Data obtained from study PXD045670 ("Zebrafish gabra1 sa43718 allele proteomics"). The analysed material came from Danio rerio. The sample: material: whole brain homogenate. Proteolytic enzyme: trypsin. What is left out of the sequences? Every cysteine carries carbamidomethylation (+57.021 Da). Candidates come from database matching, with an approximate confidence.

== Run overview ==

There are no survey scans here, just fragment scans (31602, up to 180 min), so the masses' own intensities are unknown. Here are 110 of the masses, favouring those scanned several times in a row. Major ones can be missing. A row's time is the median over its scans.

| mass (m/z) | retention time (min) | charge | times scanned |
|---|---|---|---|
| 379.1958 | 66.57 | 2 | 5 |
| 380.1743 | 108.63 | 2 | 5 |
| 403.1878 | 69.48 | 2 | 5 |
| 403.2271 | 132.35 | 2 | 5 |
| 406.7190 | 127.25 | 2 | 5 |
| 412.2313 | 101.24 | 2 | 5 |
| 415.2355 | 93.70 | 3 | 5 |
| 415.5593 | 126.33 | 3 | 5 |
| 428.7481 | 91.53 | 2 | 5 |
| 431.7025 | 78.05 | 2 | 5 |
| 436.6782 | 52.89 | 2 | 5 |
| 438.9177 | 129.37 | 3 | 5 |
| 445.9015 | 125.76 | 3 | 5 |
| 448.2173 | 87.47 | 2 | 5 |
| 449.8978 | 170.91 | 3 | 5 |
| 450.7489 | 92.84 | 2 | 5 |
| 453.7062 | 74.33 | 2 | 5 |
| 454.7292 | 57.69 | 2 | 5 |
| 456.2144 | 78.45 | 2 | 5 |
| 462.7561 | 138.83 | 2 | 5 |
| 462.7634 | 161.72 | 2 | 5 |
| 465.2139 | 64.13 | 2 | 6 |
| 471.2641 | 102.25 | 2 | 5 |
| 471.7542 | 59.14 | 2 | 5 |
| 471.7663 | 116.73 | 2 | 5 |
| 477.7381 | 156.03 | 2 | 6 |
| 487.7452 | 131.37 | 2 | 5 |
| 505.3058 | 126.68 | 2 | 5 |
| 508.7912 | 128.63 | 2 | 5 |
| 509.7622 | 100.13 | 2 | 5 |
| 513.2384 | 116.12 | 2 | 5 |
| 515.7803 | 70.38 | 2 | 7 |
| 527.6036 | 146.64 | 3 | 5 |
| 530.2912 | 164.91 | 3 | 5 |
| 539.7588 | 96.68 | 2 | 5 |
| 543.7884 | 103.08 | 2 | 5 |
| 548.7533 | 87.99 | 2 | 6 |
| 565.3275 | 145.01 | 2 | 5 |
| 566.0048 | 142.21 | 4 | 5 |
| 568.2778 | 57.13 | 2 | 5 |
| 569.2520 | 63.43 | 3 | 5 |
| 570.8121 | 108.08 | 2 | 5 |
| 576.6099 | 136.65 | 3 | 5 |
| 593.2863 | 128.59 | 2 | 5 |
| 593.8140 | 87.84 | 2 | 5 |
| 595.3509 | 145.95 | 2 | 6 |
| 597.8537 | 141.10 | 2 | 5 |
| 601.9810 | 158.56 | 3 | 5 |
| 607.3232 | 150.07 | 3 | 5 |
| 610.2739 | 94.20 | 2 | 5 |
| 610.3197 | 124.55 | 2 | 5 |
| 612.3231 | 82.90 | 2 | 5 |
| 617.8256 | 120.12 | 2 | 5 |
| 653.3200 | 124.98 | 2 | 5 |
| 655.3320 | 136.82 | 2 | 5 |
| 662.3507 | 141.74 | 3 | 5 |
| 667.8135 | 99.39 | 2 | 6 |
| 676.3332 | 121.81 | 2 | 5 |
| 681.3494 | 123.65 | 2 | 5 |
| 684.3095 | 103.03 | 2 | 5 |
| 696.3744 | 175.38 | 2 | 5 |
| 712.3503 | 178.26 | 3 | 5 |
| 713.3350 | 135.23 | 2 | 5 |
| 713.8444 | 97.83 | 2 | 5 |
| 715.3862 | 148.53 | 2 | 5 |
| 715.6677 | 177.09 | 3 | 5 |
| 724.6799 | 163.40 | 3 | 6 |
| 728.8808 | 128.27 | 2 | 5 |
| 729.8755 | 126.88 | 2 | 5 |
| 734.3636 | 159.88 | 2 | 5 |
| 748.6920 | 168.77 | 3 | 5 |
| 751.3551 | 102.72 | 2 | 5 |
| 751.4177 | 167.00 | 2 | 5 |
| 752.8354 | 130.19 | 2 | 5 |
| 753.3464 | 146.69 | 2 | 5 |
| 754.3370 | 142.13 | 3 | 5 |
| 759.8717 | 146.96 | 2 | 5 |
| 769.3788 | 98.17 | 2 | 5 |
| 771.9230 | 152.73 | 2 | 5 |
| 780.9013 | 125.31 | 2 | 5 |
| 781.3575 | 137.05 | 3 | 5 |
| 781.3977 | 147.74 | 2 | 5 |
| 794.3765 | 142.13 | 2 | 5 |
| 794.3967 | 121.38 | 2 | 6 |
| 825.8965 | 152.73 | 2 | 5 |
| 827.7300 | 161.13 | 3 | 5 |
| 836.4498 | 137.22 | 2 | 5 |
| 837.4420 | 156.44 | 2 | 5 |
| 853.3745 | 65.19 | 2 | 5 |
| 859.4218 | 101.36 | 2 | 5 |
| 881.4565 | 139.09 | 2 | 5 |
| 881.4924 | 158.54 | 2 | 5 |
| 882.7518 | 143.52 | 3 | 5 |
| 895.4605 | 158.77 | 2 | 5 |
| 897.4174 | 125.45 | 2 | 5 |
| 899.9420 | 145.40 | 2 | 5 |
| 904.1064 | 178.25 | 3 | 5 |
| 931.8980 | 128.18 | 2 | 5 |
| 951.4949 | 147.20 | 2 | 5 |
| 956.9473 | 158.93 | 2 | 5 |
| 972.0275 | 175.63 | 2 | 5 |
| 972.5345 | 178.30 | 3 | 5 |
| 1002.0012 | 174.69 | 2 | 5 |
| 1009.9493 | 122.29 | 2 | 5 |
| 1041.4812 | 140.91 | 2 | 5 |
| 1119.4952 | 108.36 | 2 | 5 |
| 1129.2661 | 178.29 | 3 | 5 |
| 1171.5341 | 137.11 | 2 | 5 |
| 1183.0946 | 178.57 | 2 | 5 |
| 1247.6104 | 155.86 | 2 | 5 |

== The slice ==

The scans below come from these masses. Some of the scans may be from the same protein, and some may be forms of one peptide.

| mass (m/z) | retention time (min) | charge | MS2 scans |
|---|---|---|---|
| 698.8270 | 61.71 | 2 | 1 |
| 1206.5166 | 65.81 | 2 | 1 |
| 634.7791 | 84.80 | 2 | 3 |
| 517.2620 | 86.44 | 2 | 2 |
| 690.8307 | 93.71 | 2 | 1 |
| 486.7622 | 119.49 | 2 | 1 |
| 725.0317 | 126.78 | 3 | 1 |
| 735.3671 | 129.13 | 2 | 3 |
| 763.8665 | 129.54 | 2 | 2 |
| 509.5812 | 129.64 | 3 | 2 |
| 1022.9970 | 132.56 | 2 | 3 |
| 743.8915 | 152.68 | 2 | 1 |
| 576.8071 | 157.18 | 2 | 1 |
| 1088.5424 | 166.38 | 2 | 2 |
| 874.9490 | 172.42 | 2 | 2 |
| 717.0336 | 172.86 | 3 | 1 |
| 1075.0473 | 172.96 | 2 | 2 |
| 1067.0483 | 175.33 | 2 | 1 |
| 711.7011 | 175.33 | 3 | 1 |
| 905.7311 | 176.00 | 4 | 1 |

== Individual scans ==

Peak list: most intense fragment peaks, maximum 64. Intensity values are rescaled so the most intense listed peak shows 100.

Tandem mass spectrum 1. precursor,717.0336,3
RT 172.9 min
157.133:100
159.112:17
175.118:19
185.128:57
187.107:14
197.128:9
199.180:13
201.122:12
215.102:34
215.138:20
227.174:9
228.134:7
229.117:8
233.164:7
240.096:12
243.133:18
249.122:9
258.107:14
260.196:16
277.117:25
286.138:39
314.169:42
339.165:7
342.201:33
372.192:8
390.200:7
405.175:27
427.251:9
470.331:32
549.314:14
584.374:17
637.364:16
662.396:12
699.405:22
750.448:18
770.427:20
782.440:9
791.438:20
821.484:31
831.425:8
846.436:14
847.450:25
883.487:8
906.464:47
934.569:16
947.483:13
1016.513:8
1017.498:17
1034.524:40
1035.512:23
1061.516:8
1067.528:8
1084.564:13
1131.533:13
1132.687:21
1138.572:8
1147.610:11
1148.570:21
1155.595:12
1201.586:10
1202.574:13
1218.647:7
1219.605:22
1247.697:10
Proposed sequence: AIEIFEQVASNTM(ox)DNPLLK
Probability: 99%
Fragment ions:
a(2): 157.133
b(2): 185.128
y(2): 260.196
b(3): 314.169
internal-EIF-H2O: 372.192
internal-EIF: 390.200
internal-FEQ: 405.175
b(4): 427.251
y(4): 470.331
y(5): 584.374
y(6): 699.405
y(7)-CH4SO: 782.440
b(7): 831.425
y(7): 846.436
y(8)-CH4SO: 883.487
y(8): 947.483
y(9): 1061.516
y(10)-CH4SO: 1084.564
y(10)-NH3: 1131.533
y(10): 1148.570
y(11)-CH4SO: 1155.595
y(11)-H2O: 1201.586
y(11)-NH3: 1202.574
y(11): 1219.605
Likely also present: VDALQDEINFLR (2+), giving y(1) 175.118, b(2) 215.102, b(3) 286.138, y(4) 549.314, y(5) 662.396, y(6) 791.438, y(7) 906.464, y(8) 1034.524, y(9) 1147.610, y(10) 1218.647

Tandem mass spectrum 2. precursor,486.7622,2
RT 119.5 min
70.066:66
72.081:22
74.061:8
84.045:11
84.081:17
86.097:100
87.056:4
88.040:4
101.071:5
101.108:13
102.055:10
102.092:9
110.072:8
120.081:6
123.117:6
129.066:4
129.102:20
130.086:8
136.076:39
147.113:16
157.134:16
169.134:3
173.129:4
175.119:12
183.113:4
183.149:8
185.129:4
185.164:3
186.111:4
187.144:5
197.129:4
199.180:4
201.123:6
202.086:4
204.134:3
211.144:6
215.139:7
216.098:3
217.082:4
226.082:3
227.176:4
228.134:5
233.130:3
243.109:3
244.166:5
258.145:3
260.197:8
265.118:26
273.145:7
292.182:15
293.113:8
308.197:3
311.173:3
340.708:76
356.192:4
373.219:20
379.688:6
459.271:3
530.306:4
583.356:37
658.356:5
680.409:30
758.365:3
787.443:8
Proposed sequence: YEPPIPTR
Probability: 85%
Competing matches: anything else [15%]
Fragment ions:
imm P: 70.066
imm T: 74.061
imm E-H2O: 84.045
imm L/I: 86.097
imm E: 102.055
imm Y: 136.076
y(1): 175.119
internal-PI-CO: 183.149
internal-PI: 211.144
a(2): 265.118
y(5)^2+: 292.182
b(2): 293.113
internal-PPI: 308.197
y(6)^2+: 340.708
y(3)-NH3: 356.192
y(3): 373.219
y(5): 583.356
y(6): 680.409

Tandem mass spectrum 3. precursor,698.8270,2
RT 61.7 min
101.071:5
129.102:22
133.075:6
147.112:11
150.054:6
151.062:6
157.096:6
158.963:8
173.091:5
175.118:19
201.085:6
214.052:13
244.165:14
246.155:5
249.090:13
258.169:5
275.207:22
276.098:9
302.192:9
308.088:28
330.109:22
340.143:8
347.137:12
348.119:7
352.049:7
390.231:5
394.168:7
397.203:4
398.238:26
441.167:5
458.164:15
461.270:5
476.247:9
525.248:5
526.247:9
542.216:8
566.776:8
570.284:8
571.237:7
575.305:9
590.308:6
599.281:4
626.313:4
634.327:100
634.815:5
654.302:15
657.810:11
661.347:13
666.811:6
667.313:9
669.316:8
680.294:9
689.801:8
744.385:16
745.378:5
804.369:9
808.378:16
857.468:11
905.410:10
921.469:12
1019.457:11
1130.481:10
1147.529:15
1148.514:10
Proposed sequence: EAM(ox)QLM(ox)AEADKK
Probability: 99%
Fragment ions:
imm Q: 101.071
y(1)-H2O: 129.102
y(1): 147.112
a(2): 173.091
b(2): 201.085
y(2): 275.207
b(3)-H2O: 330.109
internal-AM(ox)Q: 347.137
b(3): 348.119
y(3): 390.231
b(4)-H2O: 458.164
y(4): 461.270
y(5): 590.308
y(6): 661.347
y(7)-CH4SO: 744.385
y(7): 808.378
y(8)-CH4SO: 857.468
y(8): 921.469

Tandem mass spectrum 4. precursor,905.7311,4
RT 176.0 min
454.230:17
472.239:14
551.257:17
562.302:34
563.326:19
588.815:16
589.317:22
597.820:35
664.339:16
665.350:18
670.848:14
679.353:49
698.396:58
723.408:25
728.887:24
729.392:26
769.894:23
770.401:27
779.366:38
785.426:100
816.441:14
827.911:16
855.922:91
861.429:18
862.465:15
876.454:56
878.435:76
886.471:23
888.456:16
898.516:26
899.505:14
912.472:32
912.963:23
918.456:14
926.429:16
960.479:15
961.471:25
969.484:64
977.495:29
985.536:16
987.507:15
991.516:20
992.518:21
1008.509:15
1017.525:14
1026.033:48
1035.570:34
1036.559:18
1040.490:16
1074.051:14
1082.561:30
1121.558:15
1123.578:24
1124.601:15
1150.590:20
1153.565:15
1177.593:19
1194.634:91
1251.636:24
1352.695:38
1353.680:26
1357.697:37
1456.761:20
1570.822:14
Proposed sequence: ELQTPKPITDAYVLLNLGDSVTTDHISPAGNIAR
Probability: 98%
Fragment ions:
b(4)-H2O: 454.230
b(4): 472.239
b(10)^2+: 562.302
b(11)-H2O^2+: 588.815
b(11)-NH3^2+: 589.317
b(11)^2+: 597.820
b(12)-NH3^2+: 670.848
b(12)^2+: 679.353
y(7): 698.396
b(13)^2+: 728.887
b(13)^2+ M+1: 729.392
y(15)^2+: 769.894
y(15)^2+ M+1: 770.401
y(8): 785.426
y(17)^2+: 855.922
y(9): 898.516
y(18)^2+: 912.472
y(19)-H2O^2+: 960.479
y(19)^2+: 969.484
y(20)-NH3^2+: 1017.525
y(20)^2+: 1026.033
y(10): 1035.570
y(21)-NH3^2+: 1074.051
y(21)^2+: 1082.561
b(10): 1123.578
y(11): 1150.590
b(11)-NH3: 1177.593
b(11): 1194.634
y(12): 1251.636
y(13): 1352.695
b(12): 1357.697
b(13): 1456.761

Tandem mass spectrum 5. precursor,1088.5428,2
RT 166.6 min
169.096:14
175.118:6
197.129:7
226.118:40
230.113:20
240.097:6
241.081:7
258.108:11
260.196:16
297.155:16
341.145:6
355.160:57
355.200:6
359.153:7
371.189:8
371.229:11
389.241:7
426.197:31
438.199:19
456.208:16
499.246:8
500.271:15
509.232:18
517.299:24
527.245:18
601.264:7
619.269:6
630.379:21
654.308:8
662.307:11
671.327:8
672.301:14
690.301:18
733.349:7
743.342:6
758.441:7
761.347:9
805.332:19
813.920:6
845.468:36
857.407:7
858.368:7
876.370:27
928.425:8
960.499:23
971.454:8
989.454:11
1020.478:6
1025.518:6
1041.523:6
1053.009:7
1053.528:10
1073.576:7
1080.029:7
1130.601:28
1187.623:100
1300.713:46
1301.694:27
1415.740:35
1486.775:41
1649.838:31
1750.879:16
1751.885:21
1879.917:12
Proposed sequence: APQETYADIGGLDSQIQEIK
Probability: 99%
Fragment ions:
b(2): 169.096
internal-PQ: 226.118
internal-QE-CO: 230.113
internal-QE-H2O: 240.097
internal-QE: 258.108
y(2): 260.196
b(3): 297.155
internal-QET-H2O: 341.145
internal-PQE: 355.160
internal-QET: 359.153
internal-IQE: 371.189
y(3)-H2O: 371.229
y(3): 389.241
b(4): 426.197
internal-PQET: 456.208
a(5): 499.246
y(4)-NH3: 500.271
b(5)-H2O: 509.232
y(4): 517.299
b(5): 527.245
internal-PQETY: 619.269
y(5): 630.379
a(6): 662.307
b(6)-H2O: 672.301
b(6): 690.301
a(7): 733.349
b(7)-H2O: 743.342
y(6): 758.441
b(7): 761.347
y(7): 845.468
b(8)-H2O: 858.368
b(8): 876.370
y(8): 960.499
b(9)-H2O: 971.454
b(9): 989.454
y(19)^2+: 1053.009
y(9): 1073.576
prec-NH3^2+: 1080.029
y(10): 1130.601
y(11): 1187.623
y(12): 1300.713
y(13): 1415.740
y(14): 1486.775
y(15): 1649.838
y(16): 1750.879
y(16) M+1: 1751.885
y(17): 1879.917

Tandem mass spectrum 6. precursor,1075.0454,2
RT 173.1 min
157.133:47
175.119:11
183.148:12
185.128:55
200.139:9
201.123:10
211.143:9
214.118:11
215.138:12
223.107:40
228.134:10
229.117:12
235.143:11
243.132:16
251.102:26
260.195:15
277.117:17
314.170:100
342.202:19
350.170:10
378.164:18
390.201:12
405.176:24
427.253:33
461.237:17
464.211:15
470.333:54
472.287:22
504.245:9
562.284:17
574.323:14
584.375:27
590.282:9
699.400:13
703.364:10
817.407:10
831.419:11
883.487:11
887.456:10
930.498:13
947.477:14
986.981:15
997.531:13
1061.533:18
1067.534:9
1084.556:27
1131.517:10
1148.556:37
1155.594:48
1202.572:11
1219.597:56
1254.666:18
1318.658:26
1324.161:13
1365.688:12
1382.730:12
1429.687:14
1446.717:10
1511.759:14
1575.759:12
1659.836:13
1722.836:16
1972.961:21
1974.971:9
Same neutral mass as scan 1, in a different charge state and at about the same time. Recurring here: that scan's y(2), y(4), y(5), y(6), y(8), y(9), y(10) and y(11).
Proposed sequence: AIEIFEQVASNTM(ox)DNPLLK
Probability: 99%
Fragment ions:
a(2): 157.133
internal-PL-CO: 183.148
b(2): 185.128
internal-QV-CO: 200.139
internal-PL: 211.143
internal-IE-CO: 215.138
internal-QV: 228.134
internal-IE: 243.132
y(2): 260.195
internal-FE: 277.117
b(3): 314.170
internal-EIF: 390.201
internal-FEQ: 405.176
b(4): 427.253
y(4): 470.333
internal-FEQV: 504.245
b(5): 574.323
y(5): 584.375
y(6): 699.400
b(6): 703.364
b(7): 831.419
y(8)-CH4SO: 883.487
b(8): 930.498
y(8): 947.477
y(9)-CH4SO: 997.531
y(9): 1061.533
y(10)-CH4SO: 1084.556
y(10)-NH3: 1131.517
y(10): 1148.556
y(11)-CH4SO: 1155.594
y(11)-NH3: 1202.572
y(11): 1219.597
y(12)-CH4SO: 1254.666
y(12): 1318.658
y(13)-CH4SO: 1382.730
y(13)-NH3: 1429.687
y(13): 1446.717
y(14)-CH4SO: 1511.759
y(14): 1575.759
y(15): 1722.836

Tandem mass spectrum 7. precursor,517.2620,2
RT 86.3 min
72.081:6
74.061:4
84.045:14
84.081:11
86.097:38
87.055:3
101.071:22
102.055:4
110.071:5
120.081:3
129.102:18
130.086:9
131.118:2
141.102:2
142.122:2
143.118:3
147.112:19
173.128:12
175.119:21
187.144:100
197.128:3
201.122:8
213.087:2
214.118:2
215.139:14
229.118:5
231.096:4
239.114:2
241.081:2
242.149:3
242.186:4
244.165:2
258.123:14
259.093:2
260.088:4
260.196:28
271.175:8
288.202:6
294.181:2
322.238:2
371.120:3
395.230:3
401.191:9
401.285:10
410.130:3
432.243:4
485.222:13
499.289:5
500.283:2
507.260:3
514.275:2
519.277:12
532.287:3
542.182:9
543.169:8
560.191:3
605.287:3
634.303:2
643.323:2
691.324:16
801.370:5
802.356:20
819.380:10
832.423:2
Proposed sequence: TIQGDSGDLK
Probability: 99%
Fragment ions:
a(1): 74.061
imm Q-NH3: 84.045
imm K-NH3: 84.081
imm L/I: 86.097
imm Q: 101.071
y(1)-H2O: 129.102
y(1)-NH3: 130.086
y(1): 147.112
a(2): 187.144
b(2)-H2O: 197.128
internal-DL-CO: 201.122
b(2): 215.139
internal-DL: 229.118
internal-IQ: 242.149
y(2)-H2O: 242.186
internal-GDS: 260.088
y(2): 260.196
y(8)-H2O^2+: 401.191
y(4): 432.243
y(5): 519.277
y(6): 634.303
y(7): 691.324
y(8)-H2O: 801.370
y(8)-NH3: 802.356
y(8): 819.380

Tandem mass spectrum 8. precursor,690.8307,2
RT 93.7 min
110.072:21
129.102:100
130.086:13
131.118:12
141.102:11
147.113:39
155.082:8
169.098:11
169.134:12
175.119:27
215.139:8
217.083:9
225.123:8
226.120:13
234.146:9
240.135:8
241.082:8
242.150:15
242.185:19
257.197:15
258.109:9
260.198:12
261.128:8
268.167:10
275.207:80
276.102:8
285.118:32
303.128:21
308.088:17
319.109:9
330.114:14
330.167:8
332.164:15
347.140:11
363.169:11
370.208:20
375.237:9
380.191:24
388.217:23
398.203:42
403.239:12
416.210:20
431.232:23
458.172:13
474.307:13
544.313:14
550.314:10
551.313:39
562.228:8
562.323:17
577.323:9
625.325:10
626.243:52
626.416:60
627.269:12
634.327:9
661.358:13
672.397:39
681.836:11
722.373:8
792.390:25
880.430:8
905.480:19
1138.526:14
Relative to scan 3, the neutral mass is about 15.99 Da lighter. Recurring here: that scan's y(1) and y(2). Shifted by that mass: scan 3's y(7) to 792.390, y(8) to 905.480.
Proposed sequence: EAM(ox)QLMAEADKK
Probability: 90%
Fragment ions:
y(1)-H2O: 129.102
y(1)-NH3: 130.086
y(1): 147.113
y(2)-H2O: 257.197
y(2): 275.207
b(3)-H2O: 330.114
b(4)-H2O: 458.172
y(7): 792.390
y(8): 905.480

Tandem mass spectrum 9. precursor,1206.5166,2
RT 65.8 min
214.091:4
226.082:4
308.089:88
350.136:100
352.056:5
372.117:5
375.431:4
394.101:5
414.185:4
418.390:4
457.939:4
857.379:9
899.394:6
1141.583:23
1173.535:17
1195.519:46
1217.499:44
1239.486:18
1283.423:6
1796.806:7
Proposed sequence: (pyro)-QHQMIHTGEKPYM(ox)CLHCDK
Probability: 60%
Competing matches: anything else [40%]
Fragment ions:
b(8)-NH3: 899.394
b(10): 1173.535
y(9): 1239.486

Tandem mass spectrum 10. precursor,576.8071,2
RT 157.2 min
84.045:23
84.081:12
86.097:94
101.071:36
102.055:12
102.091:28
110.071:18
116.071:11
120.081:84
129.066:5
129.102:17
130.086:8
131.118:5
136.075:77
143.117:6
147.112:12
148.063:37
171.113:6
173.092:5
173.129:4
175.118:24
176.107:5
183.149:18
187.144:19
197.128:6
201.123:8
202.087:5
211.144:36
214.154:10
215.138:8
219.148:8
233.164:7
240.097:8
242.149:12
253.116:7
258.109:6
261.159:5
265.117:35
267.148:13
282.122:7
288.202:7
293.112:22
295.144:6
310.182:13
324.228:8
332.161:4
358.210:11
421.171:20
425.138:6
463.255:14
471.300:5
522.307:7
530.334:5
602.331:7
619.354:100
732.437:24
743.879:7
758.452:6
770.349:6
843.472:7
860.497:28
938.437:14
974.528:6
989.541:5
Proposed sequence: YEQLPFSIR
Probability: 99%
Fragment ions:
imm E-H2O: 84.045
imm L/I: 86.097
imm Q: 101.071
imm E: 102.055
imm F: 120.081
imm Y: 136.075
internal-SI-CO: 173.129
y(1): 175.118
internal-LP-CO: 183.149
internal-SI: 201.123
internal-LP: 211.144
internal-QL-CO: 214.154
internal-EQ-H2O: 240.097
internal-QL: 242.149
internal-EQ: 258.109
a(2): 265.117
y(2): 288.202
b(2): 293.112
y(5)^2+: 310.182
internal-PFS: 332.161
y(3)-NH3: 358.210
b(3): 421.171
y(4): 522.307
y(5)-NH3: 602.331
y(5): 619.354
y(6): 732.437
y(7)-NH3: 843.472
y(7): 860.497
y(8): 989.541

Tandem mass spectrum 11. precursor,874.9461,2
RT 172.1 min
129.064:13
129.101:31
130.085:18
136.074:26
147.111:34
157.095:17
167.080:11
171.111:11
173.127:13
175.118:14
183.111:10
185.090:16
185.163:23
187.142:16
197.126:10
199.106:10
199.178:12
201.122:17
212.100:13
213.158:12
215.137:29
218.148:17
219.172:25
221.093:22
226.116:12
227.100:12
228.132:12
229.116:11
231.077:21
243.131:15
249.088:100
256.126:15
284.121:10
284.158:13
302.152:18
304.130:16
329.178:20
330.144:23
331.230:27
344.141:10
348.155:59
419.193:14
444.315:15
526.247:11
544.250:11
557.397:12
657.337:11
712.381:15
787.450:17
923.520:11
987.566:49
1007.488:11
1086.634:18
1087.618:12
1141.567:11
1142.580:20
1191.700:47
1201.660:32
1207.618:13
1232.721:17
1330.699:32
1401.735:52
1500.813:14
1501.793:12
Proposed sequence: M(ox)TVAEDVSLDDLILAK
Probability: 90%
Fragment ions:
y(1)-H2O: 129.101
y(1)-NH3: 130.085
y(1): 147.111
internal-VA: 171.111
b(2)-CH4SO: 185.090
y(2)-NH3: 201.122
y(2): 218.148
a(2): 221.093
internal-LD: 229.116
b(2)-H2O: 231.077
b(2): 249.088
b(3)-CH4SO: 284.158
b(3)-H2O: 330.144
y(3): 331.230
internal-EDV: 344.141
b(3): 348.155
b(4): 419.193
y(4): 444.315
y(5): 557.397
y(12)-NH3^2+: 657.337
y(7): 787.450
y(9): 987.566
y(10): 1086.634
y(11): 1201.660
y(12): 1330.699
y(13): 1401.735
y(14): 1500.813

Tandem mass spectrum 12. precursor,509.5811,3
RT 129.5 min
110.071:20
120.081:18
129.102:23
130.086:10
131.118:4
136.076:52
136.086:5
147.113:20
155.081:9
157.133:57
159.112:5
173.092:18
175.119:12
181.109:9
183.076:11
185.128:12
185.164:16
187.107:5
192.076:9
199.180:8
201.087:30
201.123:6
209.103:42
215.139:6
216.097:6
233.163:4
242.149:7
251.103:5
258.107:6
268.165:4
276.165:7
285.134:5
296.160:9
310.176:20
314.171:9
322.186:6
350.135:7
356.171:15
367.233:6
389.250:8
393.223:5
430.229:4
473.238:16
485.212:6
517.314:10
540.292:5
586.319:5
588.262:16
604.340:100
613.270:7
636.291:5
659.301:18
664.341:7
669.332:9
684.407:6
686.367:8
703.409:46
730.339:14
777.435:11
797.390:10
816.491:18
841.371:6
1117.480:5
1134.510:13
Proposed sequence: AIAHFEQAADYYK
Probability: 99%
Fragment ions:
imm H: 110.071
imm F: 120.081
y(1)-H2O: 129.102
y(1)-NH3: 130.086
imm Y: 136.076
y(1): 147.113
a(2): 157.133
b(2): 185.128
internal-AAD: 258.107
y(2): 310.176
internal-IAH: 322.186
internal-ADY: 350.135
internal-AHF: 356.171
b(4): 393.223
y(3): 473.238
internal-AHFE: 485.212
b(5): 540.292
y(4): 588.262
y(10)^2+: 636.291
y(5): 659.301
b(6): 669.332
y(6): 730.339
b(7): 797.390
y(7)-NH3: 841.371
y(9)-NH3: 1117.480
y(9): 1134.510
Likely also present: EALVSQLTR (2+), giving y(1) 175.119, b(2) 201.087, y(2) 276.165, b(3) 314.171, y(3) 389.250, y(5) 604.340, y(6) 703.409, y(7) 816.491

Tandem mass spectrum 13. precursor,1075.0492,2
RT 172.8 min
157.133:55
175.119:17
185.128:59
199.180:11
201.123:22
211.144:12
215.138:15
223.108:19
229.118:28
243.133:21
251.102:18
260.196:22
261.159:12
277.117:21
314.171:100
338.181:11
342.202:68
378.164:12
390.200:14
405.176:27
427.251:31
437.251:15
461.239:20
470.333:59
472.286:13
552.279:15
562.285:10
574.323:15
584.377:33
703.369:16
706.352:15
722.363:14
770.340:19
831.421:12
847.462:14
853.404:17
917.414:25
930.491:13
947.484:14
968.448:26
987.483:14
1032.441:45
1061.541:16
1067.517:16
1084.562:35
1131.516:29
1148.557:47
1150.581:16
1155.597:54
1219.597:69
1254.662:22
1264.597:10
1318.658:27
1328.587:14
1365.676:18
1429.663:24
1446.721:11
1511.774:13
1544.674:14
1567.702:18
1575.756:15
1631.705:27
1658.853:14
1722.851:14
The same neutral mass as scan 1, at another charge and at about the same time. Shared peaks include that scan's b(4), b(7), y(2), y(4), y(5), y(8), y(10) and y(11).
Proposed sequence: AIEIFEQVASNTM(ox)DNPLLK
Probability: 99%
Fragment ions:
a(2): 157.133
b(2): 185.128
internal-PL: 211.144
internal-IE-CO: 215.138
internal-IE: 243.133
y(2): 260.196
internal-IF: 261.159
internal-FE: 277.117
b(3): 314.171
internal-EIF: 390.200
internal-FEQ: 405.176
b(4): 427.251
y(4): 470.333
b(5): 574.323
y(5): 584.377
b(6): 703.369
b(7): 831.421
y(15)-NH3^2+: 853.404
b(8): 930.491
y(8): 947.484
y(10)-CH4SO: 1084.562
y(10): 1148.557
y(11)-CH4SO: 1155.597
y(11): 1219.597
y(12)-CH4SO: 1254.662
y(12): 1318.658
y(13): 1446.721
y(14)-CH4SO: 1511.774
y(14): 1575.756
Likely also present: LDLLSDTNM(ox)VDFAM(ox)DVYR (2+), giving y(1) 175.119, b(2) 229.118, y(2) 338.181, b(3) 342.202, y(3) 437.251, y(4) 552.279, y(7) 917.414, y(8) 1032.441, y(9) 1131.516

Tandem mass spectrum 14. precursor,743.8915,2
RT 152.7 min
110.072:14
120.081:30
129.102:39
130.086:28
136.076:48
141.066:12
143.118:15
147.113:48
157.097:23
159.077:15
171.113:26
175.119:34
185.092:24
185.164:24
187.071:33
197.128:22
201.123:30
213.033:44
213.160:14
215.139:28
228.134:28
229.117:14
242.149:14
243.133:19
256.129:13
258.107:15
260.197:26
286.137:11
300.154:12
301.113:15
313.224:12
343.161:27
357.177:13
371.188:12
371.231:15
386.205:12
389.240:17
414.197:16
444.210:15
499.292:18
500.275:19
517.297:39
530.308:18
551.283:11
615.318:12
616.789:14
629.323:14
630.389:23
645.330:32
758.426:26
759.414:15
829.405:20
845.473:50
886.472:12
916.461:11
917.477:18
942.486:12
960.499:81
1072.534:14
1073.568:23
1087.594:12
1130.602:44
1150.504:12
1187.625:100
Relative to scan 5, the neutral mass is about 689.30 Da lighter. Shared peaks include that scan's y(2), y(3), y(4), y(7), y(8), y(10) and y(11). Shifted by that mass: scan 5's b(8) to 187.071 (b(2) here), b(9) to 300.154 (b(3) here).
Proposed sequence: ADIGGLDSQIQEIK
Probability: 99%
Fragment ions:
y(1)-H2O: 129.102
y(1)-NH3: 130.086
internal-IG-CO: 143.118
y(1): 147.113
a(2): 159.077
internal-IG: 171.113
b(2): 187.071
internal-DI-CO: 201.123
internal-EI-CO: 215.139
internal-IGG: 228.134
internal-DI: 229.117
internal-QI: 242.149
internal-EI: 243.133
internal-QE: 258.107
y(2): 260.197
internal-DIG: 286.137
b(3): 300.154
internal-DIGG: 343.161
b(4): 357.177
y(3)-H2O: 371.231
a(5): 386.205
y(3): 389.240
b(5): 414.197
internal-LDSQ: 444.210
y(4)-H2O: 499.292
y(4)-NH3: 500.275
y(4): 517.297
y(7): 845.473
y(8)-H2O: 942.486
y(8): 960.499
y(10): 1130.602
y(11): 1187.625

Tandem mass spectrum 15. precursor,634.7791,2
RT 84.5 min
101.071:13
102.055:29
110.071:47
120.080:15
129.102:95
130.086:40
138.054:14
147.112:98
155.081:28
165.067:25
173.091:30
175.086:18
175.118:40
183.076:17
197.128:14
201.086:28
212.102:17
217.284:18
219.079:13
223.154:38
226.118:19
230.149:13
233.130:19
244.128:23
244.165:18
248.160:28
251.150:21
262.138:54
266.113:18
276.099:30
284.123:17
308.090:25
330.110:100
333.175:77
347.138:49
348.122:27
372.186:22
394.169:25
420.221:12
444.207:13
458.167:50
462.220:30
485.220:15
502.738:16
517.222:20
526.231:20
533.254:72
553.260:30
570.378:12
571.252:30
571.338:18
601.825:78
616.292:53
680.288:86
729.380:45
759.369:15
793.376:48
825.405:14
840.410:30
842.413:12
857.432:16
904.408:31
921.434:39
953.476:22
Relative to scan 8, this peptide measures about 112.10 Da lighter. The peaks in common include that scan's y(1). Moved by the same mass: scan 8's y(7) to 680.288 (y(6) here), y(8) to 793.376 (y(7) here).
Proposed sequence: EAM(ox)QLM(ox)AEADK
Probability: 99%
Fragment ions:
imm Q: 101.071
a(1): 102.055
y(1)-H2O: 129.102
y(1)-NH3: 130.086
y(1): 147.112
a(2): 173.091
b(2)-H2O: 183.076
b(2): 201.086
internal-AM(ox): 219.079
y(2)-H2O: 244.128
y(2): 262.138
internal-M(ox)Q: 276.099
b(3)-CH4SO: 284.123
b(3)-H2O: 330.110
y(3): 333.175
internal-AM(ox)Q: 347.138
b(3): 348.122
y(4)-H2O: 444.207
b(4)-H2O: 458.167
y(4): 462.220
y(5): 533.254
b(5)-H2O: 571.252
y(6)-CH4SO: 616.292
y(6): 680.288
y(7): 793.376
y(8)-CH4SO: 857.432
y(8)-NH3: 904.408
y(8): 921.434

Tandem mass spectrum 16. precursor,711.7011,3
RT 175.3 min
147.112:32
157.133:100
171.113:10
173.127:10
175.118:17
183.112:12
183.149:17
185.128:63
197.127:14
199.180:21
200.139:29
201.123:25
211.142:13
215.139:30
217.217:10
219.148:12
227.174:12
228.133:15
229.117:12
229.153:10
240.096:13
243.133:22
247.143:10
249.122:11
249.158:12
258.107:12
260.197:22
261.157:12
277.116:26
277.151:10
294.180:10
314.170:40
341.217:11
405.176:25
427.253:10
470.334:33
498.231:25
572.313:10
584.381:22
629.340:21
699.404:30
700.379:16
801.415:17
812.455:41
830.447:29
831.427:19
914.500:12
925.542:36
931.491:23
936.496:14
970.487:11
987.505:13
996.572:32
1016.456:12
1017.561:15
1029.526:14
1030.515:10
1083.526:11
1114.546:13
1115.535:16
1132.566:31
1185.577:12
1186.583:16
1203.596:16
Compared with scan 6, the neutral mass is about 15.99 Da lighter. Shared peaks include scan 6's b(2), b(3), b(4), b(7), y(2), y(4), y(5) and y(6). Shifted by that mass: scan 6's y(8) to 931.491, y(10) to 1132.566, y(11) to 1203.596.
Proposed sequence: AIEIFEQVASNTMDNPLLK
Probability: 99%
Fragment ions:
y(1): 147.112
a(2): 157.133
internal-VA: 171.113
internal-PL-CO: 183.149
b(2): 185.128
internal-LL-CO: 199.180
internal-QV-CO: 200.139
internal-PL: 211.142
internal-IE-CO: 215.139
internal-LL: 227.174
internal-QV: 228.133
internal-EQ-H2O: 240.096
internal-IE: 243.133
internal-FE-CO: 249.122
internal-EQ: 258.107
y(2): 260.197
internal-IF: 261.157
internal-FE: 277.116
b(3): 314.170
internal-FEQ: 405.176
b(4): 427.253
y(4): 470.334
y(5): 584.381
y(6): 699.404
y(7): 830.447
b(7): 831.427
y(8): 931.491
y(10)-H2O: 1114.546
y(10)-NH3: 1115.535
y(10): 1132.566
b(11)-NH3: 1185.577
y(11)-NH3: 1186.583
y(11): 1203.596

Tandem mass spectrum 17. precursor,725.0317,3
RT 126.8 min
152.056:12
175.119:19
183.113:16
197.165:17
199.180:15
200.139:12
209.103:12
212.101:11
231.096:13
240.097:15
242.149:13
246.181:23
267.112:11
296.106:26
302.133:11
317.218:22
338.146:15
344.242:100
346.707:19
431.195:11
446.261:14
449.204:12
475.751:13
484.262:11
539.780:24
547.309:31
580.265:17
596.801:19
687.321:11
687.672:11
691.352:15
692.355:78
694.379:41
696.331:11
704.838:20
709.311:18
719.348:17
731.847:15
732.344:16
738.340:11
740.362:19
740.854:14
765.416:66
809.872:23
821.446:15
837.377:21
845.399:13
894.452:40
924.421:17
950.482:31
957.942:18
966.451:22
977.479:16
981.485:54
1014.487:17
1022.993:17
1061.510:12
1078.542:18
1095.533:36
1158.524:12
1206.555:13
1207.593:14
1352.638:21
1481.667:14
Proposed sequence: KLLEAHEEQNSEAFTEAVK
Probability: 99%
Fragment ions:
internal-AH: 209.103
internal-TE: 231.096
y(2): 246.181
internal-TEA: 302.133
y(3): 317.218
internal-EAH: 338.146
b(6)^2+: 346.707
y(4): 446.261
internal-EAFT: 449.204
b(8)^2+: 475.751
b(9)^2+: 539.780
y(5): 547.309
b(10)^2+: 596.801
y(6): 694.379
b(12)-NH3^2+: 696.331
b(12)^2+: 704.838
prec-NH3^3+: 719.348
b(13)-NH3^2+: 731.847
y(13)-H2O^2+: 732.344
b(13)^2+: 740.362
y(7): 765.416
y(14)^2+: 809.872
b(7): 821.446
y(15)^2+: 845.399
y(8): 894.452
b(8): 950.482
y(17)-NH3^2+: 957.942
y(17)^2+: 966.451
y(9): 981.485
y(18)-NH3^2+: 1014.487
y(18)^2+: 1022.993
b(9): 1078.542
y(10): 1095.533
y(11)-NH3: 1206.555
y(12): 1352.638
y(13): 1481.667

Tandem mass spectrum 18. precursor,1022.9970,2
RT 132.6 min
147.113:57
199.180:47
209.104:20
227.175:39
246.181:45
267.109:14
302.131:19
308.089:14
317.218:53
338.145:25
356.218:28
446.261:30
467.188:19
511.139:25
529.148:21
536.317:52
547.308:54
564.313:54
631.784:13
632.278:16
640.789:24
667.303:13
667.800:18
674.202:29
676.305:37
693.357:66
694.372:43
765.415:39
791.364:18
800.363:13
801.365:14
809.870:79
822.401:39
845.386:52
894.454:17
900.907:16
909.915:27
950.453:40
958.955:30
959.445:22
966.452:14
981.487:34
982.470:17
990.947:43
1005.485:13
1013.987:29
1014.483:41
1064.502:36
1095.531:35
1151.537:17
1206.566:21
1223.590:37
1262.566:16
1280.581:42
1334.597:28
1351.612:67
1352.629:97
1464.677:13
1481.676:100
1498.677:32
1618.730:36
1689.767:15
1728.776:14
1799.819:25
Against scan 17, the neutral mass is about 128.09 Da lighter. The peaks in common include that scan's y(8), y(9), y(10), y(12), y(13), y(14)^2+, y(15)^2+ and y(17)^2+. Shifted by that mass, divided by the ion's charge: that scan's b(7) to 693.357 (b(6) here), b(8) to 822.401 (b(7) here), b(9) to 950.453 (b(8) here), b(12)^2+ to 640.789 (b(11)^2+ here), b(13)^2+ to 676.305 (b(12)^2+ here).
Proposed sequence: LLEAHEEQNSEAFTEAVK
Probability: 99%
Fragment ions:
y(1): 147.113
a(2): 199.180
internal-AH: 209.104
b(2): 227.175
y(2): 246.181
internal-HE: 267.109
y(3): 317.218
internal-EAH: 338.145
b(3): 356.218
y(4): 446.261
internal-EAHE: 467.188
a(5): 536.317
y(5): 547.308
b(5): 564.313
b(11)-H2O^2+: 631.784
b(11)-NH3^2+: 632.278
b(11)^2+: 640.789
b(12)-H2O^2+: 667.303
b(12)-NH3^2+: 667.800
b(12)^2+: 676.305
b(6): 693.357
y(6): 694.372
y(7): 765.415
b(14)-H2O^2+: 791.364
b(14)^2+: 800.363
y(14)-NH3^2+: 801.365
y(14)^2+: 809.870
b(7): 822.401
y(15)^2+: 845.386
y(8): 894.454
y(16)-H2O^2+: 900.907
y(16)^2+: 909.915
b(8): 950.453
y(17)^2+: 966.452
y(9): 981.487
prec-H2O^2+: 1013.987
prec-NH3^2+: 1014.483
b(9): 1064.502
y(10): 1095.531
b(10): 1151.537
y(11)-NH3: 1206.566
y(11): 1223.590
b(11)-H2O: 1262.566
b(11): 1280.581
b(12)-NH3: 1334.597
b(12): 1351.612
y(12): 1352.629
y(13): 1481.676
b(13): 1498.677
y(14): 1618.730
y(15): 1689.767
b(15): 1728.776
b(16): 1799.819

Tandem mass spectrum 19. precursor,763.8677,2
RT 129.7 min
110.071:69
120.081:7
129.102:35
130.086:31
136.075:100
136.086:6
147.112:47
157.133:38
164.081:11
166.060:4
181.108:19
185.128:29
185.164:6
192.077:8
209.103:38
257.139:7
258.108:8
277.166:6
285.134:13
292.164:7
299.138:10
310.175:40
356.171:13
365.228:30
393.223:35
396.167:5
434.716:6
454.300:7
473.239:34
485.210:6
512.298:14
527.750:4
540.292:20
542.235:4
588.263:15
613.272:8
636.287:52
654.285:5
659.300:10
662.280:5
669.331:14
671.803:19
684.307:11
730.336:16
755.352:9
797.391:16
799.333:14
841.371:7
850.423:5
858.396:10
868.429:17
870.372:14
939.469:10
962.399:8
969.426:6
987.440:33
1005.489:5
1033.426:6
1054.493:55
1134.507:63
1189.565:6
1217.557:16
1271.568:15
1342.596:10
The same neutral mass as scan 12, at another charge and at about the same time. Shared peaks include scan 12's y(1), y(2), y(3), y(4), y(5), y(6), y(9) and y(10)^2+.
Proposed sequence: AIAHFEQAADYYK
Probability: 99%
Fragment ions:
imm H: 110.071
imm F: 120.081
y(1)-H2O: 129.102
y(1)-NH3: 130.086
imm Y: 136.075
y(1): 147.112
a(2): 157.133
internal-AH-CO: 181.108
b(2): 185.128
internal-AH: 209.103
internal-HF-CO: 257.139
internal-EQ: 258.108
internal-HF: 285.134
y(2)-H2O: 292.164
y(2): 310.175
internal-AHF: 356.171
a(4): 365.228
b(4): 393.223
b(8)^2+: 434.716
y(3): 473.239
internal-AHFE: 485.210
a(5): 512.298
b(10)^2+: 527.750
b(5): 540.292
internal-HFEQ: 542.235
y(4): 588.263
y(10)^2+: 636.287
y(5): 659.300
b(6): 669.331
y(11)^2+: 671.803
y(6): 730.336
prec-NH3^2+: 755.352
b(7): 797.391
y(7)-NH3: 841.371
b(8)-H2O: 850.423
y(7): 858.396
b(8): 868.429
b(9): 939.469
y(8)-H2O: 969.426
y(8): 987.440
b(10): 1054.493
y(9): 1134.507
a(11): 1189.565
b(11): 1217.557
y(10): 1271.568
y(11): 1342.596

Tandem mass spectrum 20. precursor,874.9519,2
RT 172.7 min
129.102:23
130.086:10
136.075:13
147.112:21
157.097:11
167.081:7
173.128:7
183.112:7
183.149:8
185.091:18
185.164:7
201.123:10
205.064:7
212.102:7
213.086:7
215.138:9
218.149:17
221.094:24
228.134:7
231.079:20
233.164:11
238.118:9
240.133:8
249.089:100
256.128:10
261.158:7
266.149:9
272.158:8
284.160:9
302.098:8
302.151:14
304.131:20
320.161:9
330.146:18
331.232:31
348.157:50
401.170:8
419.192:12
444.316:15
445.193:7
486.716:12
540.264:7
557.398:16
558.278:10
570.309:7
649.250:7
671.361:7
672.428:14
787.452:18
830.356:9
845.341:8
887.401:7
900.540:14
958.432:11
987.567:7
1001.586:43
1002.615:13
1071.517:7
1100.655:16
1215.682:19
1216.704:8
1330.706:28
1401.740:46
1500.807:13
Proposed sequence: M(ox)TVADDVTLDDLILAK
Probability: 99%
Fragment ions:
y(1)-H2O: 129.102
y(1)-NH3: 130.086
y(1): 147.112
b(2)-CH4SO: 185.091
y(2)-NH3: 201.123
internal-TL: 215.138
y(2): 218.149
a(2): 221.094
b(2)-H2O: 231.079
b(2): 249.089
internal-TVA: 272.158
b(3)-CH4SO: 284.160
internal-ADD: 302.098
a(3): 320.161
b(3)-H2O: 330.146
y(3): 331.232
b(3): 348.157
b(4): 419.192
y(4): 444.316
internal-TLDD: 445.193
y(5): 557.398
b(6): 649.250
y(6): 672.428
y(7): 787.452
y(8): 900.540
y(9): 1001.586
y(10): 1100.655
y(11): 1215.682
y(12): 1330.706
y(13): 1401.740
y(14): 1500.807

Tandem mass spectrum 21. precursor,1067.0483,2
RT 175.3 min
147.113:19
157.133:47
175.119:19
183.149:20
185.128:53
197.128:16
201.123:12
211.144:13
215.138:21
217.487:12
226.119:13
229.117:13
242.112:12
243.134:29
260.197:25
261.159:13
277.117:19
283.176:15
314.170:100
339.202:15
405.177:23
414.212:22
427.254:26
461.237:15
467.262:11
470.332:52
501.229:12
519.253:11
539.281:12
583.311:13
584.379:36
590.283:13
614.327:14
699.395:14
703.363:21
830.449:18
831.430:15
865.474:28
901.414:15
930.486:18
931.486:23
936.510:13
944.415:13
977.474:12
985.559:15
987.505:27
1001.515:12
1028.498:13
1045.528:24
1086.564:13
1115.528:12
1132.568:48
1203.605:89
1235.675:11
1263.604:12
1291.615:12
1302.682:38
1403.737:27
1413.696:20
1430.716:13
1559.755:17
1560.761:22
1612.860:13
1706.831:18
Same neutral mass as scan 16, in a different charge state and at about the same time. Shared peaks include that scan's y(2), y(4), y(5), y(6), y(7), y(8), y(10) and y(11).
Proposed sequence: AIEIFEQVASNTMDNPLLK
Probability: 99%
Fragment ions:
y(1): 147.113
a(2): 157.133
internal-PL-CO: 183.149
b(2): 185.128
internal-PL: 211.144
internal-IE-CO: 215.138
internal-IE: 243.134
y(2): 260.197
internal-IF: 261.159
internal-FE: 277.117
b(3): 314.170
internal-FEQ: 405.177
b(4): 427.254
y(4): 470.332
y(5): 584.379
y(6): 699.395
b(6): 703.363
y(7): 830.449
b(7): 831.430
b(8): 930.486
y(8): 931.486
b(9): 1001.515
y(9)-NH3: 1028.498
y(9): 1045.528
y(10)-NH3: 1115.528
y(10): 1132.568
y(11): 1203.605
y(12): 1302.682
y(13)-NH3: 1413.696
y(13): 1430.716
y(14): 1559.755
y(14) M+1: 1560.761
y(15): 1706.831

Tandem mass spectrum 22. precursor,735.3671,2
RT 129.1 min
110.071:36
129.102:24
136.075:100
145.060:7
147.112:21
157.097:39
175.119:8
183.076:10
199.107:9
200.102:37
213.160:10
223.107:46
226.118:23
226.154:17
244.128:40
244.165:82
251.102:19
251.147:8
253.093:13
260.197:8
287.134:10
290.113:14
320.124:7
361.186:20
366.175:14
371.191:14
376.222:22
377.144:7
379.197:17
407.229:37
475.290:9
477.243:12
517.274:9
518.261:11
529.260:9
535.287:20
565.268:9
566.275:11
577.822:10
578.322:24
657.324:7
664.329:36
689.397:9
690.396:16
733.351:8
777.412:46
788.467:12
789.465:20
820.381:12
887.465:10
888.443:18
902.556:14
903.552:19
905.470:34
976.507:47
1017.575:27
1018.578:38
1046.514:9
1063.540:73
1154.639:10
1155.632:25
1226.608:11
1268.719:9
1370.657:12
Proposed sequence: VGSYSAQLEQYPK
Probability: 99%
Fragment ions:
a(2): 129.102
imm Y: 136.075
internal-GS: 145.060
y(1): 147.112
b(2): 157.097
internal-AQ: 200.102
internal-SY-CO: 223.107
b(3)-H2O: 226.118
y(2)-H2O: 226.154
b(3): 244.128
y(2): 244.165
internal-SY: 251.102
internal-SAQ: 287.134
internal-QLE: 371.191
y(3): 407.229
y(4)-H2O: 517.274
y(4)-NH3: 518.261
y(4): 535.287
y(11)^2+: 657.324
y(5): 664.329
y(6): 777.412
y(7)-H2O: 887.465
y(7)-NH3: 888.443
y(7): 905.470
y(8): 976.507
y(9)-NH3: 1046.514
y(9): 1063.540
y(10): 1226.608
y(12): 1370.657

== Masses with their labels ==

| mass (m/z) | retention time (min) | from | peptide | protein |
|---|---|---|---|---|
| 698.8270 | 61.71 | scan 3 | EAM(ox)QLM(ox)AEADKK | napba |
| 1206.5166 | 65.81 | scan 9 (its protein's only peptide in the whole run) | (pyro)-QHQMIHTGEKPYM(ox)CLHCDK (uncertain) | C2H2-type domain-containing protein (A0A8M6Z782), if the peptide is right (rests on one peptide) |
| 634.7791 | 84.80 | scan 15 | EAM(ox)QLM(ox)AEADK | napba |
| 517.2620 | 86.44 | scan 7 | TIQGDSGDLK | napba |
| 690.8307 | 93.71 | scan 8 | EAM(ox)QLMAEADKK | napba |
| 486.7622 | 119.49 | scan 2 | YEPPIPTR | psmc1a |
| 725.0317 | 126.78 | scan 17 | KLLEAHEEQNSEAFTEAVK | napba |
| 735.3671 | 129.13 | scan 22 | VGSYSAQLEQYPK | napba |
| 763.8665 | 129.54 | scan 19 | AIAHFEQAADYYK | napba |
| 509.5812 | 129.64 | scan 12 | AIAHFEQAADYYK | napba |
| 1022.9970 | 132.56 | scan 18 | LLEAHEEQNSEAFTEAVK | napba |
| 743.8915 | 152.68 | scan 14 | ADIGGLDSQIQEIK | psmc1a |
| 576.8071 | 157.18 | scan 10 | YEQLPFSIR | aco1 |
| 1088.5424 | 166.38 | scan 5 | APQETYADIGGLDSQIQEIK | psmc1a |
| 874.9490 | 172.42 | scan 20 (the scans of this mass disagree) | M(ox)TVADDVTLDDLILAK | psmc1a |
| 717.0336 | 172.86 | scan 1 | AIEIFEQVASNTM(ox)DNPLLK | napba |
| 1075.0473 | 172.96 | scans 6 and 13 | AIEIFEQVASNTM(ox)DNPLLK | napba |
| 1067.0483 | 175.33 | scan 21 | AIEIFEQVASNTMDNPLLK | napba |
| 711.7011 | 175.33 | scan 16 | AIEIFEQVASNTMDNPLLK | napba |
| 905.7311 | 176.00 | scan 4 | ELQTPKPITDAYVLLNLGDSVTTDHISPAGNIAR | aco1 |

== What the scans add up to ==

- Scans 1, 3, 6, 7, 8, 12, 13, 15, 16, 17, 18, 19, 21 and 22: 8 peptides of N-ethylmaleimide-sensitive factor attachment protein, beta a (napba, A0A8M1N668). These scans cover residues 9-20, 141-153, 168-199, 246-264 and 286-295 of its 295 residues.
- Scans 2, 5, 11, 14 and 20: 5 peptides of 26S proteasome regulatory subunit 4 (psmc1a, Q7ZWD1) or of its close relatives.
- Scans 4 and 10: 2 peptides of Cytoplasmic aconitate hydratase (aco1, F1QM42). These scans cover residues 32-40 and 655-688 of its 890 residues.